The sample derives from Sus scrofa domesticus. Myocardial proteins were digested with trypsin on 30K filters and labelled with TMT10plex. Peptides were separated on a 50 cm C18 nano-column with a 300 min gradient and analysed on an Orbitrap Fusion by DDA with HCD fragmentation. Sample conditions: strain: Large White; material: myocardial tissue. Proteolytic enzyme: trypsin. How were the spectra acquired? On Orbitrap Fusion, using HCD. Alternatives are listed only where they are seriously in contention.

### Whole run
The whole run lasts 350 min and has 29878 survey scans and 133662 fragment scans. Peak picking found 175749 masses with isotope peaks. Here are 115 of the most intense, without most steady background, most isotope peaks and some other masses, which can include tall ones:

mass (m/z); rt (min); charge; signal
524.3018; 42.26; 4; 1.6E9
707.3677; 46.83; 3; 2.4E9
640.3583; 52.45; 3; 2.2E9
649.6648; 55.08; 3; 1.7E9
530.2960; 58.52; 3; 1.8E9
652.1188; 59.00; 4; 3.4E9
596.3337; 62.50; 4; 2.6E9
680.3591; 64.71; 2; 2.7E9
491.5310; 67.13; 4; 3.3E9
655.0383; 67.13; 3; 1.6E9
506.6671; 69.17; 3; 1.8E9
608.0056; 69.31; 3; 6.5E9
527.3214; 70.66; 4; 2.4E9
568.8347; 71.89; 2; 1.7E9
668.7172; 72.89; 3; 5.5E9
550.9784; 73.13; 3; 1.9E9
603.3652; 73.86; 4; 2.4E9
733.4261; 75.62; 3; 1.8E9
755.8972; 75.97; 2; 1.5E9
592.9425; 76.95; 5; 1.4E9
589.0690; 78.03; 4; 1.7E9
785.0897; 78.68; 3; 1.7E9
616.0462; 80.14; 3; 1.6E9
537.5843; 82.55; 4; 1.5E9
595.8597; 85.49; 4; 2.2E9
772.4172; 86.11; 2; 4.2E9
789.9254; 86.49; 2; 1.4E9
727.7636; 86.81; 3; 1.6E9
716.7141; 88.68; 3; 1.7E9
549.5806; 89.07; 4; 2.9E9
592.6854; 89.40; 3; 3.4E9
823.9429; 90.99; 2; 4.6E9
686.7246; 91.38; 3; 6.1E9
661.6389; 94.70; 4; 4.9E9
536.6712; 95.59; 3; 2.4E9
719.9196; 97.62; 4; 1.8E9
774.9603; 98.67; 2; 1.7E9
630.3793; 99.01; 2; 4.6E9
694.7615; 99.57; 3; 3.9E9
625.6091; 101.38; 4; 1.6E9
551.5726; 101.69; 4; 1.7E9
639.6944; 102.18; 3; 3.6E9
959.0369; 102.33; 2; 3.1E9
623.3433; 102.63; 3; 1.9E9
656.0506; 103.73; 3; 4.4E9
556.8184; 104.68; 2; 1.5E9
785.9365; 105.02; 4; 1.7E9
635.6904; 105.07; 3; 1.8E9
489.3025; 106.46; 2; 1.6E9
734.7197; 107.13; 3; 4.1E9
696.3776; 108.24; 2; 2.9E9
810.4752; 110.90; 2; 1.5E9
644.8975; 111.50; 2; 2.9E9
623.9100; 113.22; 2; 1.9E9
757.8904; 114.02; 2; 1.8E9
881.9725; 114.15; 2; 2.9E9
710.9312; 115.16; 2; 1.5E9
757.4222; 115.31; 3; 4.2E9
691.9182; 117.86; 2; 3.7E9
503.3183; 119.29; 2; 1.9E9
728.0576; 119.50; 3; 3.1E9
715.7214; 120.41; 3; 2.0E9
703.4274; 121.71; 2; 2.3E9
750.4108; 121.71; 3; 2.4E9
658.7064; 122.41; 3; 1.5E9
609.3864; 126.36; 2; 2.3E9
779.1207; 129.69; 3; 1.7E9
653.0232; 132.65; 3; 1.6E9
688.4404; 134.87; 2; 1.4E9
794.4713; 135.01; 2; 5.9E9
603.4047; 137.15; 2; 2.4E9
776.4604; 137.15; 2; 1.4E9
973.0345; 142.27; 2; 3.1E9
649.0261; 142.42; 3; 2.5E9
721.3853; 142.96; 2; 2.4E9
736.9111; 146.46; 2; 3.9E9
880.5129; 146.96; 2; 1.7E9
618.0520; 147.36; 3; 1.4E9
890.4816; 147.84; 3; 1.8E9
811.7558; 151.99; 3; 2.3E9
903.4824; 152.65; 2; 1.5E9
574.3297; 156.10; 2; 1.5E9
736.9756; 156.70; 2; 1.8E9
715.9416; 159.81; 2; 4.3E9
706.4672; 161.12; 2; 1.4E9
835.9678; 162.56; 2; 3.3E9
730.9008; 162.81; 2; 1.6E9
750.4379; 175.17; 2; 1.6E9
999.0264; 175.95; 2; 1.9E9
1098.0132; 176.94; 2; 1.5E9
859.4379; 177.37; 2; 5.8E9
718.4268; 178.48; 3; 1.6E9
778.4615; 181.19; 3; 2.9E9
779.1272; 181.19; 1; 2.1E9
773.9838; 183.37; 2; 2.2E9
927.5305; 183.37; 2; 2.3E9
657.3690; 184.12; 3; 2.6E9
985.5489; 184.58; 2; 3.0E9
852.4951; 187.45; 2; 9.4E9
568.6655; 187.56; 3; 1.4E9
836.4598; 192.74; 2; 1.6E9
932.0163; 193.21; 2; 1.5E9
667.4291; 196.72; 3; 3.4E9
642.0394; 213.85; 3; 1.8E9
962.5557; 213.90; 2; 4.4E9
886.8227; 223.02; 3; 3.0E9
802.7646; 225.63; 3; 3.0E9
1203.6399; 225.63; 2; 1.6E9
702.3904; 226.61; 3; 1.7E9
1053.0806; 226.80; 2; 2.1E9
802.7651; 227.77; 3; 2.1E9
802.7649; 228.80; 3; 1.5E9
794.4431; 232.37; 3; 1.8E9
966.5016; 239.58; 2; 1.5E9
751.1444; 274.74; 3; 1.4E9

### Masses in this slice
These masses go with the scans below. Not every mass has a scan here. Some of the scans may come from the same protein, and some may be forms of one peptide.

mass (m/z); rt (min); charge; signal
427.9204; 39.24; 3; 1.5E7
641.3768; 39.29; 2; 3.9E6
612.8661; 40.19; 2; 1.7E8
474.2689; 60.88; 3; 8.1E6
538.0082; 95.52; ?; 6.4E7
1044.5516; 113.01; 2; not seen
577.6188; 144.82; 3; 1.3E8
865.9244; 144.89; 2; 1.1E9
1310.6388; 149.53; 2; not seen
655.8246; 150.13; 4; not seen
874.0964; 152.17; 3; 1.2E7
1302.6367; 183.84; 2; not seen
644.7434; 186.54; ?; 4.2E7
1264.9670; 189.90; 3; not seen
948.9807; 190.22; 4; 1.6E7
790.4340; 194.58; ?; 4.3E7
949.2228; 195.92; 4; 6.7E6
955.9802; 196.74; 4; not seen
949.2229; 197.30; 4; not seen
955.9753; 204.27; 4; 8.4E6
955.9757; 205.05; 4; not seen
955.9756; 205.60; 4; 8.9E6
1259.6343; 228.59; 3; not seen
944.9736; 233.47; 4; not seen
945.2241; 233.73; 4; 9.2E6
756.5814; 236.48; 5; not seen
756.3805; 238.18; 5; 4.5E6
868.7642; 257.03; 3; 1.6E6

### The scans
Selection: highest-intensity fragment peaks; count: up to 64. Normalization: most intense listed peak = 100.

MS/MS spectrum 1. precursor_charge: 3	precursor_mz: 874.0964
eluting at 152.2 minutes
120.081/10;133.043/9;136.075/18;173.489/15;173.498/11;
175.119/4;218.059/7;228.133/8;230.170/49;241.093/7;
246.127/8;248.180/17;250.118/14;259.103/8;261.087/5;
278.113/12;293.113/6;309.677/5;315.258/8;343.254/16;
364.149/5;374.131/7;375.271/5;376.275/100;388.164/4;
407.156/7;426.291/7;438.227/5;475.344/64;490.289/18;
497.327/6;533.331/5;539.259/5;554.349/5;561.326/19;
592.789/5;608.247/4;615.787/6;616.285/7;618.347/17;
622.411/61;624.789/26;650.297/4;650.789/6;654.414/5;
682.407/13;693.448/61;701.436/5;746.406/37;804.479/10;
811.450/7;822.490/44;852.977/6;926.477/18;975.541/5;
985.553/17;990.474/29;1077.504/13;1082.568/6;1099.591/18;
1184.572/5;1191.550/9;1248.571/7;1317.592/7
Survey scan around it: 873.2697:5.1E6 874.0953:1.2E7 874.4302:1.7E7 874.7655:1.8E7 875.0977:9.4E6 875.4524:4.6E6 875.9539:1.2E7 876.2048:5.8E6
Identified fragments: y1 at 376.28; y2 at 475.34; y3 at 622.41; y4 at 693.45; cleaved tag at 230.17; y5 at 822.49; b5 at 746.41; b7 at 990.47; b3 at 561.33; b7-CH4SO at 926.48; y7 at 1099.59; imm. Y at 136.08; b2 at 490.29; y6 at 985.55; b4 at 618.35; b1 at 343.25; int. NY-CO at 250.12; b5-CH4SO at 682.41; b8 at 1077.50; int. NY at 278.11; imm. F at 120.08; y5-H2O at 804.48; imm. C(cam) at 133.04; b9 at 1191.55; int. IN at 228.13; int. SNG at 259.10; a1 at 315.26; int. DSNG at 374.13; int. GC[+57.0215] at 218.06; b10 at 1248.57; b6-CH4SO at 811.45; int. NYE at 407.16; int. SNG-H2O at 241.09; b2-CH4SO at 426.29; b3-CH4SO at 497.33; y7-NH3 at 1082.57; int. YE at 293.11; b10-CH4SO at 1184.57; b4-CH4SO at 554.35; int. YEA at 364.15; a3 at 533.33; int. C[+57.0215]IN at 388.16
Proposed peptide: [+229.1629]-LM[+15.9949]AGQEDSNGC[+57.0215]INYEAFVK[+229.1629] [high, 99%]
Source protein: Myosin light chain 3 (MYL3, A0A8D1E7N7)

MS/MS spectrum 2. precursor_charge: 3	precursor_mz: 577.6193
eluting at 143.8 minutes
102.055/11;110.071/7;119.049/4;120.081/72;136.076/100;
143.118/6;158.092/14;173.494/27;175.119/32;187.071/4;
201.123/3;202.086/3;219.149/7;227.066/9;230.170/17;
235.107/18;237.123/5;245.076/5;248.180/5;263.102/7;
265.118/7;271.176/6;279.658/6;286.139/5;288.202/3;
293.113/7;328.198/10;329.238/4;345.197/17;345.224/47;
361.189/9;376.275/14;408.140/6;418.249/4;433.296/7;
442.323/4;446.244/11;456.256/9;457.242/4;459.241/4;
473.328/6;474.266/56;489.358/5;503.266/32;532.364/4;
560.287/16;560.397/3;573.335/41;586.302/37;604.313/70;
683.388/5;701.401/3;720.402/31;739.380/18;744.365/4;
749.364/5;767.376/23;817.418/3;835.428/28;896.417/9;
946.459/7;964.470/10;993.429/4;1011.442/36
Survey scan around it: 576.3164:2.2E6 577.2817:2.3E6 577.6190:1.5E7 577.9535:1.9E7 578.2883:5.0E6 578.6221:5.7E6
Identified fragments: imm. Y at 136.08; imm. F at 120.08; b4 at 604.31; y4 at 474.27; y3 at 345.22; y5 at 573.34; b4-H2O at 586.30; b7 at 1011.44; y1 at 175.12; b3 at 503.27; y6 at 720.40; y7 at 835.43; b5 at 767.38; a5 at 739.38; int. DF-CO at 235.11; b1 at 345.20; cleaved tag at 230.17; y1-NH3 at 158.09; imm. E at 102.06; b2 at 446.24; y3-NH3 at 328.20; y8 at 964.47; b6 at 896.42; y4-H2O at 456.26; int. ED-H2O at 227.07; int. YE at 293.11; y8-H2O at 946.46; int. TY at 265.12; int. DF at 263.10; y2-NH3 at 271.18; int. YED at 408.14; b5-H2O at 749.36; int. VEG at 286.14; int. TY-CO at 237.12; int. ED at 245.08; a2 at 418.25; y4-NH3 at 457.24; int. EG at 187.07; b7-H2O at 993.43; y2 at 288.20; y7-H2O at 817.42
Proposed peptide: [+229.1629]-DTGTYEDFVEGLR [high, 99%]
Source protein: Myosin light chain 3 (MYL3, A0A8D1E7N7)

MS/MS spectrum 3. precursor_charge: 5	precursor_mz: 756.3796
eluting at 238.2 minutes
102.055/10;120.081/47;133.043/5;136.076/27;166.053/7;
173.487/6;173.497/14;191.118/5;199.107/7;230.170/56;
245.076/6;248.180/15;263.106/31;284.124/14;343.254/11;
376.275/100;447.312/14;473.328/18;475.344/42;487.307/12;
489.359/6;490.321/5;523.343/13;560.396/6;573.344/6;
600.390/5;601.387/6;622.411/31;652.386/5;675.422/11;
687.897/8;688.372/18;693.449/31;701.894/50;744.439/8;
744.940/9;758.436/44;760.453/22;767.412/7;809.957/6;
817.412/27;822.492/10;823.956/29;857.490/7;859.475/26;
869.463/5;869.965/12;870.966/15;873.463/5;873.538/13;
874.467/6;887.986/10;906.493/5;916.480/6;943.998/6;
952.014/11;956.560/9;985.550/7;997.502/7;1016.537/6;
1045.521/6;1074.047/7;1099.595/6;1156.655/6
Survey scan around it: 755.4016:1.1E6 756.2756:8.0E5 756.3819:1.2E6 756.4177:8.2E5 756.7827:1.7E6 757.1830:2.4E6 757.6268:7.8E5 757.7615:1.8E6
Compared with scan 1, the neutral mass is about 1157.59 Da heavier. Shared peaks include scan 1's b1, y1, y2, y3, y4, y5, y6 and y7.
Identified fragments: y1 at 376.28; cleaved tag at 230.17; b8++ at 701.89; imm. F at 120.08; b9++ at 758.44; y2 at 475.34; y3 at 622.41; y4 at 693.45; b10++ at 823.96; b5 at 817.41; imm. Y at 136.08; b11++ at 859.48; b4 at 688.37; int. EK[+229.1629] at 487.31; b13++ at 952.01; b1 at 343.25; y5 at 822.49; b12++ at 887.99; imm. E at 102.06; b15++ at 1074.05; y6 at 985.55; b3 at 573.34; int. ED at 245.08; b7 at 1045.52; b14++ at 1016.54; b6 at 916.48; y7 at 1099.60; imm. C(cam) at 133.04; int. EK[+229.1629]L at 600.39
Proposed peptide: [+229.1629]-LTEDEVEK[+229.1629]LMAGQEDSN[+0.9840]GC[+57.0215]INYEAFVK[+229.1629] [fairly high, 85%]
Source protein: Myosin light chain 3 (MYL3, A0A8D1E7N7)

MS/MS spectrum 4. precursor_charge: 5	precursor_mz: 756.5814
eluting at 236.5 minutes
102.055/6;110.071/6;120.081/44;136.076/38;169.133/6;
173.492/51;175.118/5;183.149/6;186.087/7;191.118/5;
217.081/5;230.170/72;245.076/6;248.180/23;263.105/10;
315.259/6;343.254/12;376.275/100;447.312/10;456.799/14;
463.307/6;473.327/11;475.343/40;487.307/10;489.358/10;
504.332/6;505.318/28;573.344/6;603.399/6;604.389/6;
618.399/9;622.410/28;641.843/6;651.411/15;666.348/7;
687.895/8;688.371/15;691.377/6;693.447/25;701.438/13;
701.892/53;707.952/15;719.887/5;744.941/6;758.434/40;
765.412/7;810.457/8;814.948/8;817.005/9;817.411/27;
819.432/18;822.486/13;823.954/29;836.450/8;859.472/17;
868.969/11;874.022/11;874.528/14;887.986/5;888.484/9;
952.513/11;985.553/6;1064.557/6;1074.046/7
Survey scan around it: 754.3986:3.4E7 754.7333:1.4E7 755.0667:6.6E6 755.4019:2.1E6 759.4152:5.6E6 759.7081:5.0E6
Identified fragments: y1 at 376.28; cleaved tag at 230.17; b8++ at 701.89; imm. F at 120.08; y2 at 475.34; b9++ at 758.43; imm. Y at 136.08; b10++ at 823.95; y3 at 622.41; b5 at 817.41; y4 at 693.45; b11++ at 859.47; b4 at 688.37; y5 at 822.49; b1 at 343.25; int. EK[+229.1629] at 487.31; b12++ 13C at 888.48; b10-H2O++ at 814.95; b15++ at 1074.05; int. GQ at 186.09; a1 at 315.26; y6 at 985.55; imm. E at 102.06; int. ED at 245.08; b3 at 573.34; int. ED-CO at 217.08; b12++ at 887.99
Proposed peptide: [+229.1629]-LTEDEVEK[+229.1629]LMAGQEDSN[+0.9840]GC[+57.0215]INYEAFVK[+229.1629] isolated at M+1 [medium, 75%] or [+229.1629]-LTEDEVEK[+229.1629]LMAGQEDSNGC[+57.0215]IN[+0.9840]YEAFVK[+229.1629] isolated at M+1 [very low, 10%]
Source protein: Myosin light chain 3 (MYL3, A0A8D1E7N7)

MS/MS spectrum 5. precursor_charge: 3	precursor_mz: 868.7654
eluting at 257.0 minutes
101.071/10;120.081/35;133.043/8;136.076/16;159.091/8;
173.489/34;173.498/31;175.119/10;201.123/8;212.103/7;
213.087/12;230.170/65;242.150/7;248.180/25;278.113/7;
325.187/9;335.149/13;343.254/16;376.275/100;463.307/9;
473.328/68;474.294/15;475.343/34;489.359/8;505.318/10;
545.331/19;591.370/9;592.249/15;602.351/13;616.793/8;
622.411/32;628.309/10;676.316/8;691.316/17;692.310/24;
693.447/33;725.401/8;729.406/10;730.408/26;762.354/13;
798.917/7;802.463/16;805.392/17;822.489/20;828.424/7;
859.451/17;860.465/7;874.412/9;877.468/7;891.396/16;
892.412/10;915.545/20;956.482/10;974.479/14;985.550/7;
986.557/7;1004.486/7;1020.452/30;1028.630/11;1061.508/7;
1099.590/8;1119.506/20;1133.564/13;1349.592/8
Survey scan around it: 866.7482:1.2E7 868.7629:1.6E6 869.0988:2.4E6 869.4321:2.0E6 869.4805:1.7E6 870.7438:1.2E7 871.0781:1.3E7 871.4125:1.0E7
Relative to scan 1, the neutral mass is about 15.99 Da lighter. The peaks in common include that scan's b1, y1, y2, y3, y4, y5, y6 and y7. Shifted by that mass: scan 1's b2 to 474.29, b3 to 545.33, b4 to 602.35, b5 to 730.41, b7 to 974.48.
Identified fragments: y1 at 376.28; cleaved tag at 230.17; imm. F at 120.08; y2 at 475.34; y4 at 693.45; y3 at 622.41; b5 at 730.41; y5 at 822.49; b3 at 545.33; b6 at 859.45; b1 at 343.25; imm. Y at 136.08; b2 at 474.29; b7 at 974.48; b4 at 602.35; imm. Q at 101.07; imm. C(cam) at 133.04; y7 at 1099.59; y6 13C at 986.56; y6 at 985.55; b8 at 1061.51
Proposed peptide: [+229.1629]-LMAGQEDSNGC[+57.0215]INYEAFVK[+229.1629] [high, 99%]
Source protein: Myosin light chain 3 (MYL3, A0A8D1E7N7)

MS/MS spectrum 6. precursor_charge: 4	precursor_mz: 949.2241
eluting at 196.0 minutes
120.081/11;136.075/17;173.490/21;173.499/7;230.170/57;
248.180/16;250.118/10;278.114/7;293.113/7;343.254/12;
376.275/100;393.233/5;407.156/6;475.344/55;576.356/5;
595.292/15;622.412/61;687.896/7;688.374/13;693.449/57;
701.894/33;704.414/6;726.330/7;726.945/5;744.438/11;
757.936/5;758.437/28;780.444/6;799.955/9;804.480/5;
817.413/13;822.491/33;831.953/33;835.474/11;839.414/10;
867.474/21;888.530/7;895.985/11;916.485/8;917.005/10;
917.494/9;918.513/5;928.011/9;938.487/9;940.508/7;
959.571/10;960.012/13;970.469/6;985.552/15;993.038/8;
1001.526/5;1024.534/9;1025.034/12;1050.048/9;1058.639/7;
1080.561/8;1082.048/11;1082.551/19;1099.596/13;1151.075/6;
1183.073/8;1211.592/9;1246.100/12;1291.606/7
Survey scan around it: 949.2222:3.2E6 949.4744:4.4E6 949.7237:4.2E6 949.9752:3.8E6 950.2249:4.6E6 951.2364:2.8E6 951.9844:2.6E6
Against scan 3, the neutral mass is about 16.01 Da heavier. Recurring here: that scan's b9++, y1, y2, y3, y4, y5, y6 and y7. Moved by the same mass, divided by the ion's charge: scan 3's b10++ to 831.95, b11++ to 867.47, b12++ to 895.99, b13++ to 960.01, b14++ to 1024.53.
Identified fragments: y1 at 376.28; y3 at 622.41; y4 at 693.45; cleaved tag at 230.17; y2 at 475.34; y5 at 822.49; b8++ at 701.89; b10++ at 831.95; b9++ at 758.44; b11++ at 867.47; b15++ 13C at 1082.55; imm. Y at 136.08; y6 at 985.55; b4 at 688.37; b5 at 817.41; b13++ at 960.01; y7 at 1099.60; b14++ 13C at 1025.03; b1 at 343.25; imm. F at 120.08; b12++ at 895.99; b15++ at 1082.05; int. NY-CO at 250.12; b6 13C at 917.49; b14++ at 1024.53; b18++ at 1211.59; b17++ at 1183.07; b6 at 916.49; int. NY at 278.11; int. YE at 293.11; b19++ at 1291.61; int. NYE at 407.16; y5-H2O at 804.48
Proposed peptide: [+229.1629]-LTEDEVEK[+229.1629]LM[+15.9949]AGQEDSN[+0.9840]GC[+57.0215]INYEAFVK[+229.1629] [fairly high, 95%]
Source protein: Myosin light chain 3 (MYL3, A0A8D1E7N7)

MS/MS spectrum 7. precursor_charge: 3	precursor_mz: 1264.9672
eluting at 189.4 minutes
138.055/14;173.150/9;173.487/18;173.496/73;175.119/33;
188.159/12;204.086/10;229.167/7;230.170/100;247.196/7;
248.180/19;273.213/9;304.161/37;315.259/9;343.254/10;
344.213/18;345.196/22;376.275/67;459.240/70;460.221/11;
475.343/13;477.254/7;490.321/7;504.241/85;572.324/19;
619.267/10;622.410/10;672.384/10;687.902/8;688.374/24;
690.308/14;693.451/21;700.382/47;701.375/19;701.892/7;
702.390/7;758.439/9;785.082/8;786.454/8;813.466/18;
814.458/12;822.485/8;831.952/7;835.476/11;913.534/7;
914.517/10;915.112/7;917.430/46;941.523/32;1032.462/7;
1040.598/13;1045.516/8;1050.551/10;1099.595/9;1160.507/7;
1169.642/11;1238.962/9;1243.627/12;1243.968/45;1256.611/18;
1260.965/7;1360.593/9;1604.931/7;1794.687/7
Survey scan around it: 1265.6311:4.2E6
Against scan 6, this peptide measures about 0.99 Da lighter. Shared peaks include scan 6's b9++, b10++, y1, y2, y3, y4, y5 and y7.
Identified fragments: cleaved tag at 230.17; y1 at 376.28; precursor-CH4SO+++ 13C at 1243.97; b4 at 688.37; y4 at 693.45; y2 at 475.34; precursor-CH4SO+++ at 1243.63; b1 at 343.25; y3 at 622.41; a1 at 315.26; b9++ at 758.44; y7 at 1099.60; b7 at 1045.52; y5 at 822.49; b8++ 13C at 702.39; b8++ at 701.89; b10++ at 831.95
Proposed peptide: [+229.1629]-LTEDEVEK[+229.1629]LM[+15.9949]AGQEDSNGC[+57.0215]INYEAFVK[+229.1629] [fairly high, 90%]
Source protein: Myosin light chain 3 (MYL3, A0A8D1E7N7)

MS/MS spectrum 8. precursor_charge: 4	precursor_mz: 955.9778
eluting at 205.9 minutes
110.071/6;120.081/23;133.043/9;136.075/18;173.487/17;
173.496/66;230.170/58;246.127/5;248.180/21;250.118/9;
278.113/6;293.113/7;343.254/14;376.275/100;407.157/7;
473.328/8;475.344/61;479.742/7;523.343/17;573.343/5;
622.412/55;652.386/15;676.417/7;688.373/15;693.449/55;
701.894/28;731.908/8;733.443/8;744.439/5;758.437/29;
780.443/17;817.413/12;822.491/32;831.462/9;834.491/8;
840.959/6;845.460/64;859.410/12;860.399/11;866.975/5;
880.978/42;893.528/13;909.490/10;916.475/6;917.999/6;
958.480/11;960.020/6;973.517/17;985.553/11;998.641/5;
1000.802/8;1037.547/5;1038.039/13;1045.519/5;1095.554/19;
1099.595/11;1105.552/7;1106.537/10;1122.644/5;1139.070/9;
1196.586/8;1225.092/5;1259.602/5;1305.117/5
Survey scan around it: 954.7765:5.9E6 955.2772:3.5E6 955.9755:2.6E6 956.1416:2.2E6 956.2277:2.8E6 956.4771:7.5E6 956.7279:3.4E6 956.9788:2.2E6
Against scan 7, this peptide measures about 28.00 Da heavier. The peaks in common include scan 7's b8++, b9++, y1, y2, y3, y4, y5 and y7.
Identified fragments: y1 at 376.28; y2 at 475.34; cleaved tag at 230.17; y4 at 693.45; y3 at 622.41; y5 at 822.49; b9++ at 758.44; b8++ at 701.89; imm. F at 120.08; imm. Y at 136.08; b4 at 688.37; b1 at 343.25; b5 at 817.41; y7 at 1099.60; y6 at 985.55; int. NY-CO at 250.12; imm. C(cam) at 133.04; b17++ at 1196.59; y4-NH3 at 676.42; int. NYE at 407.16; int. YE at 293.11; b6 at 916.48; int. NY at 278.11; b13++ at 960.02; b19++ at 1305.12; b18++ at 1225.09; b7 at 1045.52; b3 at 573.34
Proposed peptide: [+229.1629]-LTEDEVEK[+229.1629]LM[+15.9949]AGQEDS[+27.9949]NGC[+57.0215]INYEAFVK[+229.1629] [medium, 80%]
Source protein: Myosin light chain 3 (MYL3, A0A8D1E7N7), if the peptide is right

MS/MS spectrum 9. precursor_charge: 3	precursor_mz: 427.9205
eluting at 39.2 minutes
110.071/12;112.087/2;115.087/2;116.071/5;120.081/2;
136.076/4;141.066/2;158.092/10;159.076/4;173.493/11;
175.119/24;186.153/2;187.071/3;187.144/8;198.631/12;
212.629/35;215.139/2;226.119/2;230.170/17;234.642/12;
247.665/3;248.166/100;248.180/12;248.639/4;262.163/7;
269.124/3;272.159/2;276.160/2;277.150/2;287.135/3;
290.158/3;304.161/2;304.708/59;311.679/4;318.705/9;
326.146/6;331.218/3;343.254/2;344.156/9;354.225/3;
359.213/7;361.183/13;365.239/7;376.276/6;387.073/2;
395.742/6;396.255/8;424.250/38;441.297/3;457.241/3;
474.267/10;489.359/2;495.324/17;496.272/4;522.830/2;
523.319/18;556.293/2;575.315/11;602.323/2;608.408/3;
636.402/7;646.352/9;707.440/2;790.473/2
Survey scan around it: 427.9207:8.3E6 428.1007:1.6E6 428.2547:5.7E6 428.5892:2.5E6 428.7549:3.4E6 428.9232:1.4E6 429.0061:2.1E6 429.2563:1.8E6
Identified fragments: b1 at 424.25; b1++ at 212.63; y1 at 175.12; b2 at 523.32; cleaved tag at 230.17; a2 at 495.32; y3 at 361.18; imm. H at 110.07; y5 at 575.32; y1-NH3 at 158.09; y4 at 474.27; y3-NH3 at 344.16; y6 at 646.35; b3++ at 318.71; int. TL-CO at 187.14; a1 at 396.26; b2++ at 262.16; b3 at 636.40; b5-H2O++ at 395.74; int. GE-CO at 159.08; int. GE at 187.07; a3 at 608.41; b4++ at 354.23; y4-NH3 at 457.24; y2-NH3 at 287.14; b4 at 707.44; int. TL at 215.14; imm. R-NH3 at 112.09; b5-H2O at 790.47; int. TLG at 272.16; y2 at 304.16
Proposed peptide: [+229.1629]-H[+57.0215]VLATLGER [fairly high, 90%]
Source protein: Myosin light chain 3 (MYL3, A0A8D1E7N7)

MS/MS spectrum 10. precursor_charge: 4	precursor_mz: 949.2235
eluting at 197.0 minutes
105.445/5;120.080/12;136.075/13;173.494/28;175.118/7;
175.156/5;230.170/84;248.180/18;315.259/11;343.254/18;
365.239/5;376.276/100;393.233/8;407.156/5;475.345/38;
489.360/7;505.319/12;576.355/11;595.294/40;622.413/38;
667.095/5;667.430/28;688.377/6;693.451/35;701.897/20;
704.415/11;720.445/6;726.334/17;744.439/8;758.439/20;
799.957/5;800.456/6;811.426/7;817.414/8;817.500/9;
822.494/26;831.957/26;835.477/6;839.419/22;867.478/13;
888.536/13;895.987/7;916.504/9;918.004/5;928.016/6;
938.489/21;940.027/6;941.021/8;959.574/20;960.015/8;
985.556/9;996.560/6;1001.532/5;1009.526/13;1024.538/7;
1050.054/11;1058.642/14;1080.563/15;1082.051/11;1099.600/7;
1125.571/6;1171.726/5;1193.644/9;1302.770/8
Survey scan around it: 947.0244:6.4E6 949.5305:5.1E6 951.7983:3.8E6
Same precursor as scan 6. Shared peaks include scan 6's b15++, y1, y2, y3, y4, y5, y6 and y7.
Identified fragments: y1 at 376.28; cleaved tag at 230.17; y2 at 475.35; y3 at 622.41; y4 at 693.45; y5 at 822.49; b10++ at 831.96; b9++ at 758.44; b8++ at 701.90; b1 at 343.25; imm. Y at 136.08; b11++ at 867.48; imm. F at 120.08; a1 at 315.26; b15++ at 1082.05; y6 at 985.56; b5 at 817.41; b13++ at 960.02; y7 at 1099.60; b14++ at 1024.54; b12++ at 895.99; b16++ at 1125.57; b4 at 688.38; int. NYE at 407.16
Proposed peptide: [+229.1629]-LTEDEVEK[+229.1629]LM[+15.9949]AGQEDSN[+0.9840]GC[+57.0215]INYEAFVK[+229.1629] [fairly high, 90%]
Source protein: Myosin light chain 3 (MYL3, A0A8D1E7N7)

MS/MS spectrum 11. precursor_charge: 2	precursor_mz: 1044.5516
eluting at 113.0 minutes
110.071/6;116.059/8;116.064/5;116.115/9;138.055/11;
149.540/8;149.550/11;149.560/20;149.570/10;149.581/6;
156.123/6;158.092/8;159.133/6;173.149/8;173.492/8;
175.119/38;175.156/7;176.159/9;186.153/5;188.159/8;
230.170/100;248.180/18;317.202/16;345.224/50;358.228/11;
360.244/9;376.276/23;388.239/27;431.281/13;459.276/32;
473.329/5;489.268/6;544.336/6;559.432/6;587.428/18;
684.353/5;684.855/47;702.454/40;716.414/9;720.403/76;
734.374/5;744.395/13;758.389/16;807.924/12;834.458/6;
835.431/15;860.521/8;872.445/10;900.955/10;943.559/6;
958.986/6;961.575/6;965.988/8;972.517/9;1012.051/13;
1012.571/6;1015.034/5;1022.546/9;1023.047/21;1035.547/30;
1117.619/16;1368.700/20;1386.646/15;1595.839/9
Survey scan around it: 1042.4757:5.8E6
Compared with scan 2, the neutral mass is about 357.25 Da heavier. Shared peaks include scan 2's y1, y3, y6 and y7. Shifted by that mass: scan 2's b1 to 702.45 (b2 here), b3 to 860.52 (b4 here), b4 to 961.58 (b5 here), b7 to 1368.70 (b8 here).
Identified fragments: cleaved tag at 230.17; y6 at 720.40; y3 at 345.22; b8++ at 684.86; b2 at 702.45; y1 at 175.12; precursor-H2O++ at 1035.55; b8 at 1368.70; b1 at 587.43; b9++ at 758.39; y12 at 1386.65; y7 at 835.43; b10++ at 807.92; b12++ at 900.96; b11++ at 872.45; y1-NH3 at 158.09; b4 at 860.52; a1 at 559.43; b5 at 961.58; b5-H2O at 943.56
Proposed peptide: [+229.1629]-K[+229.1629]DTGTYEDFVEGLR [high, 99%]
Source protein: Myosin light chain 3 (MYL3, A0A8D1E7N7)

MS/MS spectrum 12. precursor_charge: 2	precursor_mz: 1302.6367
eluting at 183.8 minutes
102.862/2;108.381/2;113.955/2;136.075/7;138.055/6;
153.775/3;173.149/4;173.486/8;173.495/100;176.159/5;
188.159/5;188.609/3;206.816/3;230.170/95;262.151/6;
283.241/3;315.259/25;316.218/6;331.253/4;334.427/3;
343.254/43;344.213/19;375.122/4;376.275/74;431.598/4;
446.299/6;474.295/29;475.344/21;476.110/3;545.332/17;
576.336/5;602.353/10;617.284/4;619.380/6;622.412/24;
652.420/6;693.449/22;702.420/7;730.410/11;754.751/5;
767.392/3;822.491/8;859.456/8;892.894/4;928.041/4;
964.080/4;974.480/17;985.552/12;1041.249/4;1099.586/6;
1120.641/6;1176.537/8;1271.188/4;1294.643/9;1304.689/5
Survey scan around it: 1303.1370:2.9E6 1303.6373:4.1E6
The same neutral mass as scan 5, at another charge, but 73 min earlier. Shared peaks include scan 5's b6, b7, y1, y2, y3, y4, y5 and y6.
Identified fragments: cleaved tag at 230.17; y1 at 376.28; b1 at 343.25; b2 at 474.30; a1 at 315.26; y3 at 622.41; y4 at 693.45; y2 at 475.34; b3 at 545.33; b7 at 974.48; y6 at 985.55; b5 at 730.41; b4 at 602.35; y5 at 822.49; b6 at 859.46; a5 at 702.42; imm. Y at 136.08; a2 at 446.30
Proposed peptide: [+229.1629]-LMAGQEDSNGC[+57.0215]INYEAFVK[+229.1629] [fairly high, 90%]
Source protein: Myosin light chain 3 (MYL3, A0A8D1E7N7)

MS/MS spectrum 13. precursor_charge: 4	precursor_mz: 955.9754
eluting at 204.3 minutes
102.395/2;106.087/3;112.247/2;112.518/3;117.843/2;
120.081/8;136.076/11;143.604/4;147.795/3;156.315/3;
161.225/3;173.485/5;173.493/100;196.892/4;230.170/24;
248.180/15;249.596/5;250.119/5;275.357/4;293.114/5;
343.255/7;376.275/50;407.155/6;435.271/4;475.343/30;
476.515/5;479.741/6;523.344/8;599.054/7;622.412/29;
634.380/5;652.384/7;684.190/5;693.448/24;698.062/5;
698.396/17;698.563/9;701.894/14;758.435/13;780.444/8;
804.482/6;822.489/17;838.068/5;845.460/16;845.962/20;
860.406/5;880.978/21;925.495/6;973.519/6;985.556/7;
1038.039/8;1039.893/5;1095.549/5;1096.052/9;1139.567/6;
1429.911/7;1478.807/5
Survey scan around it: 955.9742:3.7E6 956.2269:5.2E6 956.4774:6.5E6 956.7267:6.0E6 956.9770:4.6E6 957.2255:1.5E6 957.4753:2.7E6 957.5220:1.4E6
Identified fragments: y1 at 376.28; y2 at 475.34; y3 at 622.41; cleaved tag at 230.17; y4 at 693.45; y5 at 822.49; b8++ at 701.89; b9++ at 758.44; imm. Y at 136.08; b15++ at 1096.05; imm. F at 120.08; b1 at 343.26; y6 at 985.56; b16++ at 1139.57; int. NYE at 407.16; y5-H2O at 804.48
Proposed peptide: [+229.1629]-LTEDEVEK[+229.1629]LMAGQE[+43.9898]DSNGC[+57.0215]INYEAFVK[+229.1629] [very low, 30%]
Source protein: Myosin light chain 3 (MYL3, A0A8D1E7N7), if the peptide is right

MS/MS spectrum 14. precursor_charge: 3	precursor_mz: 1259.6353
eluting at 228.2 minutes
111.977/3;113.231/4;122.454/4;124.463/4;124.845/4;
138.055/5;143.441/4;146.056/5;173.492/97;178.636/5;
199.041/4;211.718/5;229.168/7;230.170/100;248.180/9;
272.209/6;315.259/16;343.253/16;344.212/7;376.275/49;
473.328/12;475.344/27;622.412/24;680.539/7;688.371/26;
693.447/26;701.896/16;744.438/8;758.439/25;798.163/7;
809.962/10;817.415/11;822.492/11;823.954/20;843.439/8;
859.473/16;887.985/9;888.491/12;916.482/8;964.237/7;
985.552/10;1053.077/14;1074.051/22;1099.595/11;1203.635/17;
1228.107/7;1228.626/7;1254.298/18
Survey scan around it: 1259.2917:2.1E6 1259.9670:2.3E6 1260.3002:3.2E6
Relative to scan 3, the neutral mass is about 0.98 Da lighter. The peaks in common include that scan's b15++, y1, y2, y3, y4, y5, y6 and y7.
Identified fragments: cleaved tag at 230.17; y1 at 376.28; y2 at 475.34; y4 at 693.45; b4 at 688.37; b9++ at 758.44; y3 at 622.41; b15++ at 1074.05; b10++ at 823.95; b11++ at 859.47; a1 at 315.26; b1 at 343.25; b8++ at 701.90; a6 at 888.49; y7 at 1099.60; b5 at 817.42; y5 at 822.49; y6 at 985.55; b12++ at 887.99; b6 at 916.48
Proposed peptide: [+229.1629]-LTEDEVEK[+229.1629]LMAGQEDSNGC[+57.0215]INYEAFVK[+229.1629] [high, 99%]
Source protein: Myosin light chain 3 (MYL3, A0A8D1E7N7)

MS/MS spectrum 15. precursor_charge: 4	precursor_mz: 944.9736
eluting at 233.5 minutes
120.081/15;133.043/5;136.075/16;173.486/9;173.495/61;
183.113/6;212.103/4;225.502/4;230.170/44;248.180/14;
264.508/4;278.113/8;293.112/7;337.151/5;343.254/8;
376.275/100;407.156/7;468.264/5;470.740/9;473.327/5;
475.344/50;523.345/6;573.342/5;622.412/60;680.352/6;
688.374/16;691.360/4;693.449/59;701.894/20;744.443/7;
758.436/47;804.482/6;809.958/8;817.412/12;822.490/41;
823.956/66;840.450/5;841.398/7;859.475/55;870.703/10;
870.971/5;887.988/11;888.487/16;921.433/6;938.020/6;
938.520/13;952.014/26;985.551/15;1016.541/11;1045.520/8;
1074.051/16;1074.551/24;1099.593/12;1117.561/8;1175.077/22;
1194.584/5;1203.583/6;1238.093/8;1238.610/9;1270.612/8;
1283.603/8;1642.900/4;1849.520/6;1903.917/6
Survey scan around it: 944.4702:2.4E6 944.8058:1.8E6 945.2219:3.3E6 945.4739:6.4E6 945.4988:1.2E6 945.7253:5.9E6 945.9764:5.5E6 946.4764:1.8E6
Same neutral mass as scan 14, in a different charge state, but 5 min later. Recurring here: scan 14's b15++, y1, y2, y3, y4, y5, y6 and y7.
Identified fragments: y1 at 376.28; b10++ at 823.96; y3 at 622.41; y4 at 693.45; b11++ at 859.48; y2 at 475.34; b9++ at 758.44; cleaved tag at 230.17; y5 at 822.49; b13++ at 952.01; b15++ 13C at 1074.55; b8++ at 701.89; b4 at 688.37; imm. Y at 136.08; b12++ 13C at 888.49; b15++ at 1074.05; imm. F at 120.08; y6 at 985.55; b5 at 817.41; y7 at 1099.59; b12++ at 887.99; b14++ at 1016.54; int. NY at 278.11; b1 at 343.25; b16++ at 1117.56; b7 at 1045.52; int. NYE at 407.16; int. YE at 293.11; y5-H2O at 804.48; imm. C(cam) at 133.04; b18-NH3++ at 1194.58; b3 at 573.34
Proposed peptide: [+229.1629]-LTEDEVEK[+229.1629]LMAGQEDSNGC[+57.0215]INYEAFVK[+229.1629] [fairly high, 90%]
Source protein: Myosin light chain 3 (MYL3, A0A8D1E7N7)

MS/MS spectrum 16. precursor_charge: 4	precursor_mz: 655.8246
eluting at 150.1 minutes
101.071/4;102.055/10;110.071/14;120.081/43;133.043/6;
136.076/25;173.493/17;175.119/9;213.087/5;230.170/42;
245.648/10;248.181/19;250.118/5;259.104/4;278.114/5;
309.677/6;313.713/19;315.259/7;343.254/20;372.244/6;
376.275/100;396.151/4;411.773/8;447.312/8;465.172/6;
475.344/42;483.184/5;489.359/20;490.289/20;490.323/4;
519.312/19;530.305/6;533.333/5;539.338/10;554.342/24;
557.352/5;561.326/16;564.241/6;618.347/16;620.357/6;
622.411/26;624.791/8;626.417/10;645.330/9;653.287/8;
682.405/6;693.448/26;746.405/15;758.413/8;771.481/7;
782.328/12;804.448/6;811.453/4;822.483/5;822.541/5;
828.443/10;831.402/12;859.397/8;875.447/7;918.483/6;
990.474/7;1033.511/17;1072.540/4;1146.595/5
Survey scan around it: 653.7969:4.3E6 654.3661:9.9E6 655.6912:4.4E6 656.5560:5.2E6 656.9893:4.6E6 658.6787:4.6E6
Same neutral mass as scan 1, at another charge, but 2 min earlier. The peaks in common include that scan's b4, b5, b7, y1, y2, y3, y4 and y5.
Identified fragments: y1 at 376.28; imm. F at 120.08; y2 at 475.34; cleaved tag at 230.17; y3 at 622.41; y4 at 693.45; imm. Y at 136.08; b1 at 343.25; b2 at 490.29; b4 at 618.35; b3 at 561.33; b5 at 746.41; imm. E at 102.06; a1 at 315.26; b6 at 875.45; b7 at 990.47; b5-CH4SO at 682.41; imm. C(cam) at 133.04; int. NY-CO at 250.12; int. NY at 278.11; a3 at 533.33; y5 at 822.48; b6-CH4SO at 811.45; imm. Q at 101.07; int. SNG at 259.10
Proposed peptide: [+229.1629]-LM[+15.9949]AGQEDSNGC[+57.0215]INYEAFVK[+229.1629] [high, 99%]
Source protein: Myosin light chain 3 (MYL3, A0A8D1E7N7)
Probably co-isolated: [+229.1629]-IFQADNDLPVHLK[+229.1629]/3 at m/z 656.71, with y2 at 489.36; b2 at 490.32; y3 at 626.42; b5 at 804.45; y5 at 822.54; b6 at 918.48; b7 at 1033.51; b8 at 1146.60

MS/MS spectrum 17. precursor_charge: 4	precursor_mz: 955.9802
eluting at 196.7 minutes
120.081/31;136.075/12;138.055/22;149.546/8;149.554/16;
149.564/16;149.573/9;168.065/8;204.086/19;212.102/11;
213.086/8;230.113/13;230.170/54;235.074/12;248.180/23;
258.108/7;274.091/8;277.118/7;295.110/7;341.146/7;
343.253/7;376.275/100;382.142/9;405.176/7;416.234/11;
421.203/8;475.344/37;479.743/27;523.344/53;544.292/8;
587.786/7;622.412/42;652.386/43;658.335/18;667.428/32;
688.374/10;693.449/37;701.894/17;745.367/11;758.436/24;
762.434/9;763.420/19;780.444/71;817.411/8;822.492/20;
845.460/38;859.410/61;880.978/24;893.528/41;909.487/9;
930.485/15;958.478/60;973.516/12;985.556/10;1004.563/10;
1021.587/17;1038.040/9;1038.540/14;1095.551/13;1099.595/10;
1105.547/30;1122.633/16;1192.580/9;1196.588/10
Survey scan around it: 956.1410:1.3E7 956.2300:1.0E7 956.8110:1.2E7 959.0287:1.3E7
Relative to scan 7, this peptide measures about 28.01 Da heavier. Shared peaks include that scan's b8++, b9++, y1, y2, y3, y4, y5 and y7.
Identified fragments: y1 at 376.28; cleaved tag at 230.17; y3 at 622.41; y4 at 693.45; y2 at 475.34; imm. F at 120.08; b9++ at 758.44; y5 at 822.49; b8++ at 701.89; imm. Y at 136.08; y7 at 1099.60; y6 at 985.56; b17++ at 1196.59; b4 at 688.37; b5 at 817.41; b1 at 343.25
Proposed peptide: [+229.1629]-LTEDEVEK[+229.1629]LM[+15.9949]AGQEDS[+27.9949]NGC[+57.0215]INYEAFVK[+229.1629] [medium, 65%]
Source protein: Myosin light chain 3 (MYL3, A0A8D1E7N7), if the peptide is right

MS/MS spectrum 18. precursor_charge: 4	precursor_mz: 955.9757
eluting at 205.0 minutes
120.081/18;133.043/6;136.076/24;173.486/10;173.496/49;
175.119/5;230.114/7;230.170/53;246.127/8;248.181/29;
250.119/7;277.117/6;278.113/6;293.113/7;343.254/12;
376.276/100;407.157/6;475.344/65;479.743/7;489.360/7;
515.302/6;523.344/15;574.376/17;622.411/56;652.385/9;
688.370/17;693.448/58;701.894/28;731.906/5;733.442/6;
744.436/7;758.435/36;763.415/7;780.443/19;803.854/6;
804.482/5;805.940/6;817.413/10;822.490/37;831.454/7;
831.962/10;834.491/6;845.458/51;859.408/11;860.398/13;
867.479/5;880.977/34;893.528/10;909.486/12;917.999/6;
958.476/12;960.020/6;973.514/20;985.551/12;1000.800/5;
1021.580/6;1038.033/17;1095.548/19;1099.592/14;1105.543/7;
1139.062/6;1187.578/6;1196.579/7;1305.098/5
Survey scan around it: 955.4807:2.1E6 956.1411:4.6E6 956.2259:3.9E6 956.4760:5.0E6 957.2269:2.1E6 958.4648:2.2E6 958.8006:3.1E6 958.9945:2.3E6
Compared with scan 14, this peptide measures about 43.99 Da heavier. Shared peaks include that scan's b9++, y1, y2, y3, y4, y5, y6 and y7.
Identified fragments: y1 at 376.28; y2 at 475.34; y4 at 693.45; y3 at 622.41; cleaved tag at 230.17; y5 at 822.49; b9++ at 758.44; b8++ at 701.89; imm. Y at 136.08; imm. F at 120.08; b4 at 688.37; y7 at 1099.59; y6 at 985.55; b1 at 343.25; b5 at 817.41; int. YE at 293.11; b17++ at 1196.58; int. NY-CO at 250.12; imm. C(cam) at 133.04; int. NY at 278.11; int. NYE at 407.16; b17-H2O++ at 1187.58; y5-H2O at 804.48; b19++ at 1305.10
Proposed peptide: [+229.1629]-LTEDEVEK[+229.1629]LMAGQE[+43.9898]DSNGC[+57.0215]INYEAFVK[+229.1629] [medium, 75%]
Source protein: Myosin light chain 3 (MYL3, A0A8D1E7N7), if the peptide is right

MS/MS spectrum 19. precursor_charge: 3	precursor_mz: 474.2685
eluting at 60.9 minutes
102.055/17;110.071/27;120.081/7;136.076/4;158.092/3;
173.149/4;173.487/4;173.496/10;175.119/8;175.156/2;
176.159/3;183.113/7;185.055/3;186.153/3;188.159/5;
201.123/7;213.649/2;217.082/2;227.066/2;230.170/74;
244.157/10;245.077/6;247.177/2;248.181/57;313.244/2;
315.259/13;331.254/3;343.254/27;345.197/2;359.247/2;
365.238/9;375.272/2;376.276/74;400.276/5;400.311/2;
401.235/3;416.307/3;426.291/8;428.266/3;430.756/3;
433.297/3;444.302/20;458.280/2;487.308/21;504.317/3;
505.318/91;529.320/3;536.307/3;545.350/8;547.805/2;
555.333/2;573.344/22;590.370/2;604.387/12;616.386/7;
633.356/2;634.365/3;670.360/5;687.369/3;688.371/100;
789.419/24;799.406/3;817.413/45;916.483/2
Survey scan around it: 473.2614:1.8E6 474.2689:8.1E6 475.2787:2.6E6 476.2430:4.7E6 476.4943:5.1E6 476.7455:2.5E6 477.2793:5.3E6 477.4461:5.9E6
Relative to scan 15, this peptide measures about 2356.08 Da lighter. Recurring here: that scan's b1, b3, b4, b5 and y1.
Identified fragments: b4 at 688.37; y2 at 505.32; cleaved tag at 230.17; y1 at 376.28; b5 at 817.41; b1 at 343.25; a5 at 789.42; b3 at 573.34; y2-H2O at 487.31; b2 at 444.30; imm. E at 102.06; a1 at 315.26; y3 at 604.39; y2-H2O++ at 244.16; a3 at 545.35; b2-H2O at 426.29; int. ED at 245.08; b4-H2O at 670.36; a2 at 416.31; b5-H2O at 799.41; y1-NH3 at 359.25; b6 at 916.48; int. ED-H2O at 227.07; int. ED-CO at 217.08; b3-H2O at 555.33
Proposed peptide: [+229.1629]-LTEDEVEK[+229.1629] [high, 99%]
Source protein: Myosin light chain 3 (MYL3, A0A8D1E7N7)

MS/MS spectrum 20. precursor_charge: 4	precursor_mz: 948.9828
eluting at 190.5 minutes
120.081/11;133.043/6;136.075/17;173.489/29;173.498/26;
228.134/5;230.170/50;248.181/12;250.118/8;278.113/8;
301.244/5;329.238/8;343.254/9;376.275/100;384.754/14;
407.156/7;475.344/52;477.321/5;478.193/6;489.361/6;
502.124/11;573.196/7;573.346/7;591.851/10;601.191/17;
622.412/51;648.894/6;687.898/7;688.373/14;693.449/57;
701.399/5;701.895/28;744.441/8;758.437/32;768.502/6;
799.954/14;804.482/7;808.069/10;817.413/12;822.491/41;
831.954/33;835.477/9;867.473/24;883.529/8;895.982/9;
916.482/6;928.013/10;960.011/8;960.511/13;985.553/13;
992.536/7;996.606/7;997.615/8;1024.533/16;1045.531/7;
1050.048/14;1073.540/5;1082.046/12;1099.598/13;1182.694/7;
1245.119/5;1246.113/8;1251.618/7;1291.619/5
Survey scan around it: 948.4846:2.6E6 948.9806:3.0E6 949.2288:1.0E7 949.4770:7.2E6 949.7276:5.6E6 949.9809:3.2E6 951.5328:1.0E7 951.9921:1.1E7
The same neutral mass as scan 7, in a different charge state. Shared peaks include that scan's b9++, b10++, y1, y2, y3, y4, y5 and y7.
Identified fragments: y1 at 376.28; y4 at 693.45; y2 at 475.34; y3 at 622.41; cleaved tag at 230.17; y5 at 822.49; b10++ at 831.95; b9++ at 758.44; b8++ at 701.90; b11++ at 867.47; imm. Y at 136.08; b14++ at 1024.53; b4 at 688.37; y7 at 1099.60; b13++ 13C at 960.51; y6 at 985.55; b15++ at 1082.05; b5 at 817.41; imm. F at 120.08; b1 at 343.25; b12++ at 895.98; b13++ at 960.01; int. NY-CO at 250.12; int. NY at 278.11; b3 at 573.35; b7 at 1045.53; y5-H2O at 804.48; int. NYE at 407.16; imm. C(cam) at 133.04; int. NYEA at 478.19; b6 at 916.48; int. IN at 228.13; b15-NH3++ at 1073.54
Proposed peptide: [+229.1629]-LTEDEVEK[+229.1629]LM[+15.9949]AGQEDSNGC[+57.0215]INYEAFVK[+229.1629] [fairly high, 90%]
Source protein: Myosin light chain 3 (MYL3, A0A8D1E7N7)

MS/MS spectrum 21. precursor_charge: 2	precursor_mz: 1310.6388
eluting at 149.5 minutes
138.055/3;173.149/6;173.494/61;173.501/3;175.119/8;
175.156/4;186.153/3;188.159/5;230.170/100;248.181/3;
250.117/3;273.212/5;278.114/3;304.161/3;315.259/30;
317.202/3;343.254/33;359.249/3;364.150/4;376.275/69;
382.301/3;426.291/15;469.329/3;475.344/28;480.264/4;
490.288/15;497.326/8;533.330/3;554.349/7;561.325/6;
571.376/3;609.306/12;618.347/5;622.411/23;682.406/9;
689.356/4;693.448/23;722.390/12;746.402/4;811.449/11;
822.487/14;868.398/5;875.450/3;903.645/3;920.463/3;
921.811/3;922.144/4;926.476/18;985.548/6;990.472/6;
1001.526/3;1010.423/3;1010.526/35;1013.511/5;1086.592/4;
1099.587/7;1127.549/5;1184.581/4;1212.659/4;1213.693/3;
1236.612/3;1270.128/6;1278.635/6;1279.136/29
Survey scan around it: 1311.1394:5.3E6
Same neutral mass as scan 1, in a different charge state, but 3 min earlier. Recurring here: that scan's b7, y1, y2, y3, y4, y5, y6 and y7.
Identified fragments: cleaved tag at 230.17; y1 at 376.28; b1 at 343.25; a1 at 315.26; y2 at 475.34; y3 at 622.41; y4 at 693.45; b7-CH4SO at 926.48; b2 at 490.29; b2-CH4SO at 426.29; y5 at 822.49; b6-CH4SO at 811.45; b5-CH4SO at 682.41; b3-CH4SO at 497.33; y7 at 1099.59; b4-CH4SO at 554.35; y6 at 985.55; b7 at 990.47; b3 at 561.33; precursor-CH4SO++ at 1278.64; b8-CH4SO at 1013.51; b4 at 618.35; b9-CH4SO at 1127.55; b5 at 746.40; int. YEA at 364.15; y1-NH3 at 359.25; b6 at 875.45; a3 at 533.33
Proposed peptide: [+229.1629]-LM[+15.9949]AGQEDSNGC[+57.0215]INYEAFVK[+229.1629] [high, 99%]
Source protein: Myosin light chain 3 (MYL3, A0A8D1E7N7)

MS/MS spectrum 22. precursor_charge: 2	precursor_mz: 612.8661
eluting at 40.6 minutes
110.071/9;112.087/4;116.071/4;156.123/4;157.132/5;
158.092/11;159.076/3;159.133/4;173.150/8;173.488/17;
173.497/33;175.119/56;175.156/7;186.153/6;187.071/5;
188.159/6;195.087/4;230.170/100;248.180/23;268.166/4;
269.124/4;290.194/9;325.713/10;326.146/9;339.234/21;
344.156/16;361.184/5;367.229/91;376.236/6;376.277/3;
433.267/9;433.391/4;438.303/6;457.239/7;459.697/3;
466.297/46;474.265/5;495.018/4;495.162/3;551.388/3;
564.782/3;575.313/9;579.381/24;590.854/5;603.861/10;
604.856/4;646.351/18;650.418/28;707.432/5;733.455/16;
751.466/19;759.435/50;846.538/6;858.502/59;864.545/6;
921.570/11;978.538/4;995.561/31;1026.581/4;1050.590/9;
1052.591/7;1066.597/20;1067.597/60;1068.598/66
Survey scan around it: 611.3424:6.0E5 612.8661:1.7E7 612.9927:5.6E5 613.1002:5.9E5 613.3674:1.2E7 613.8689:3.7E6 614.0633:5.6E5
Relative to scan 9, this peptide measures about 57.02 Da lighter. The peaks in common include that scan's y1, y3, y4, y5 and y6. Moved by the same mass, divided by the ion's charge: scan 9's b1 to 367.23, b2 to 466.30, b3 to 579.38, b4 to 650.42, b4++ to 325.71.
Identified fragments: cleaved tag at 230.17; b1 at 367.23; y8 at 858.50; y1 at 175.12; y7 at 759.44; b2 at 466.30; b4 at 650.42; b3 at 579.38; a1 at 339.23; b5 at 751.47; y6 at 646.35; y3-NH3 at 344.16; b5-H2O at 733.46; b7 at 921.57; y1-NH3 at 158.09; precursor-H2O++ at 603.86; b4++ at 325.71; imm. H at 110.07; y5 at 575.31; y4-NH3 at 457.24; a2 at 438.30; b5++ at 376.24; b6-H2O at 846.54; b6 at 864.55; y4 at 474.27; y3 at 361.18; int. GE at 187.07; imm. R-NH3 at 112.09; int. GE-CO at 159.08; a3 at 551.39
Proposed peptide: [+229.1629]-HVLATLGER [high, 99%]
Source protein: Myosin light chain 3 (MYL3, A0A8D1E7N7)

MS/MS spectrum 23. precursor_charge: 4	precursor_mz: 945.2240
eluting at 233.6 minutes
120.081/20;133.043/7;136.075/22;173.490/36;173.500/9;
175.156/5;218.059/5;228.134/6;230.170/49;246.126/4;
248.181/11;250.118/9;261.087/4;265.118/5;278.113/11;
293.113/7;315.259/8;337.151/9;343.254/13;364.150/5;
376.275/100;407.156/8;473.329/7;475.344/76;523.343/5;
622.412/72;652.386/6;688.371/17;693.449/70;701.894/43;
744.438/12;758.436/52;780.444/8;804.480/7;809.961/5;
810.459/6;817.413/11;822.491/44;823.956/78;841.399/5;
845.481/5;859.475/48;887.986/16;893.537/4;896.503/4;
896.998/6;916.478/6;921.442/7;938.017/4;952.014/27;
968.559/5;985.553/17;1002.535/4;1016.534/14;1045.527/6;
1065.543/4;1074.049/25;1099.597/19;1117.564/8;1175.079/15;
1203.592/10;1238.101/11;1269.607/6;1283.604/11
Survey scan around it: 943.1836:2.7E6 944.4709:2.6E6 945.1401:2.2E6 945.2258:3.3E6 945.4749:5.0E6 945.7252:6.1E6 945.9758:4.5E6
The same neutral mass as scan 3, in a different charge state, but 5 min earlier. Recurring here: scan 3's b15++, y1, y2, y3, y4, y5, y6 and y7.
Identified fragments: y1 at 376.28; b10++ at 823.96; y2 at 475.34; y3 at 622.41; y4 at 693.45; b9++ at 758.44; cleaved tag at 230.17; b11++ at 859.48; y5 at 822.49; b8++ at 701.89; b13++ at 952.01; b15++ at 1074.05; imm. Y at 136.08; imm. F at 120.08; y7 at 1099.60; b4 at 688.37; y6 at 985.55; b12++ at 887.99; b17++ at 1175.08; b14++ at 1016.53; b1 at 343.25; b5 at 817.41; b19++ at 1283.60; int. NY at 278.11; b18++ at 1203.59; int. NY-CO at 250.12; b16++ at 1117.56; int. NYE at 407.16; a1 at 315.26; imm. C(cam) at 133.04; y5-H2O at 804.48; int. YE at 293.11; int. IN at 228.13; b6 at 916.48; b7 at 1045.53; int. YE-CO at 265.12; int. YEA at 364.15; int. GC[+57.0215] at 218.06; b15-NH3++ at 1065.54
Proposed peptide: [+229.1629]-LTEDEVEK[+229.1629]LMAGQEDSN[+0.9840]GC[+57.0215]INYEAFVK[+229.1629] [high, 98%]
Source protein: Myosin light chain 3 (MYL3, A0A8D1E7N7)

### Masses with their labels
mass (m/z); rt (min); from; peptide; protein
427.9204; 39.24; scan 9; [+229.1629]-H[+57.0215]VLATLGER; MYL3
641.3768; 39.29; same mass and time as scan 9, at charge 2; [+229.1629]-H[+57.0215]VLATLGER; MYL3
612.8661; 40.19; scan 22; [+229.1629]-HVLATLGER; MYL3
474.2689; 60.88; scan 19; [+229.1629]-LTEDEVEK[+229.1629]; MYL3
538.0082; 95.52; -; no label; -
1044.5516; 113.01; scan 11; [+229.1629]-K[+229.1629]DTGTYEDFVEGLR; MYL3
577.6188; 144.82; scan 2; [+229.1629]-DTGTYEDFVEGLR; MYL3
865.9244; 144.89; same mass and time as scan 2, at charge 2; [+229.1629]-DTGTYEDFVEGLR; MYL3
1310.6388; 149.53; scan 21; [+229.1629]-LM[+15.9949]AGQEDSNGC[+57.0215]INYEAFVK[+229.1629]; MYL3
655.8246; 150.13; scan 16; [+229.1629]-LM[+15.9949]AGQEDSNGC[+57.0215]INYEAFVK[+229.1629]; MYL3
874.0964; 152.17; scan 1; [+229.1629]-LM[+15.9949]AGQEDSNGC[+57.0215]INYEAFVK[+229.1629]; MYL3
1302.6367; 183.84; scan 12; [+229.1629]-LMAGQEDSNGC[+57.0215]INYEAFVK[+229.1629]; MYL3
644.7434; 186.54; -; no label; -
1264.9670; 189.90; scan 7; [+229.1629]-LTEDEVEK[+229.1629]LM[+15.9949]AGQEDSNGC[+57.0215]INYEAFVK[+229.1629]; MYL3
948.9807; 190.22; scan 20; [+229.1629]-LTEDEVEK[+229.1629]LM[+15.9949]AGQEDSNGC[+57.0215]INYEAFVK[+229.1629]; MYL3
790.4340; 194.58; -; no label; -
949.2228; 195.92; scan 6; [+229.1629]-LTEDEVEK[+229.1629]LM[+15.9949]AGQEDSN[+0.9840]GC[+57.0215]INYEAFVK[+229.1629]; MYL3
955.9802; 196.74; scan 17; [+229.1629]-LTEDEVEK[+229.1629]LM[+15.9949]AGQEDS[+27.9949]NGC[+57.0215]INYEAFVK[+229.1629] (uncertain); MYL3, if the peptide is right
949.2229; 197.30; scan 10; [+229.1629]-LTEDEVEK[+229.1629]LM[+15.9949]AGQEDSN[+0.9840]GC[+57.0215]INYEAFVK[+229.1629]; MYL3
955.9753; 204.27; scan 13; [+229.1629]-LTEDEVEK[+229.1629]LMAGQE[+43.9898]DSNGC[+57.0215]INYEAFVK[+229.1629] (only a guess); MYL3, if the peptide is right
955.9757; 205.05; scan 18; [+229.1629]-LTEDEVEK[+229.1629]LMAGQE[+43.9898]DSNGC[+57.0215]INYEAFVK[+229.1629] (uncertain); MYL3, if the peptide is right
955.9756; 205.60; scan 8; [+229.1629]-LTEDEVEK[+229.1629]LM[+15.9949]AGQEDS[+27.9949]NGC[+57.0215]INYEAFVK[+229.1629] (uncertain); MYL3, if the peptide is right
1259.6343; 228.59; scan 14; [+229.1629]-LTEDEVEK[+229.1629]LMAGQEDSNGC[+57.0215]INYEAFVK[+229.1629]; MYL3
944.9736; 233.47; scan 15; [+229.1629]-LTEDEVEK[+229.1629]LMAGQEDSNGC[+57.0215]INYEAFVK[+229.1629]; MYL3
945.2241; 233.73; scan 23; [+229.1629]-LTEDEVEK[+229.1629]LMAGQEDSN[+0.9840]GC[+57.0215]INYEAFVK[+229.1629]; MYL3
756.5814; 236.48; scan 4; [+229.1629]-LTEDEVEK[+229.1629]LMAGQEDSN[+0.9840]GC[+57.0215]INYEAFVK[+229.1629] isolated at M+1 (uncertain); MYL3
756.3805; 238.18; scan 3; [+229.1629]-LTEDEVEK[+229.1629]LMAGQEDSN[+0.9840]GC[+57.0215]INYEAFVK[+229.1629]; MYL3
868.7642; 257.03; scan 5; [+229.1629]-LMAGQEDSNGC[+57.0215]INYEAFVK[+229.1629]; MYL3

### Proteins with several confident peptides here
- Scans 1, 2, 3, 4, 5, 6, 7, 9, 10, 11, 12, 14, 15, 16, 19, 20, 21, 22 and 23: 6 peptides of Myosin light chain 3 (MYL3, A0A8D1E7N7). These scans cover residues 168-181 and 198-233 of its 238 residues. Scans 8, 13, 17 and 18 may belong here too.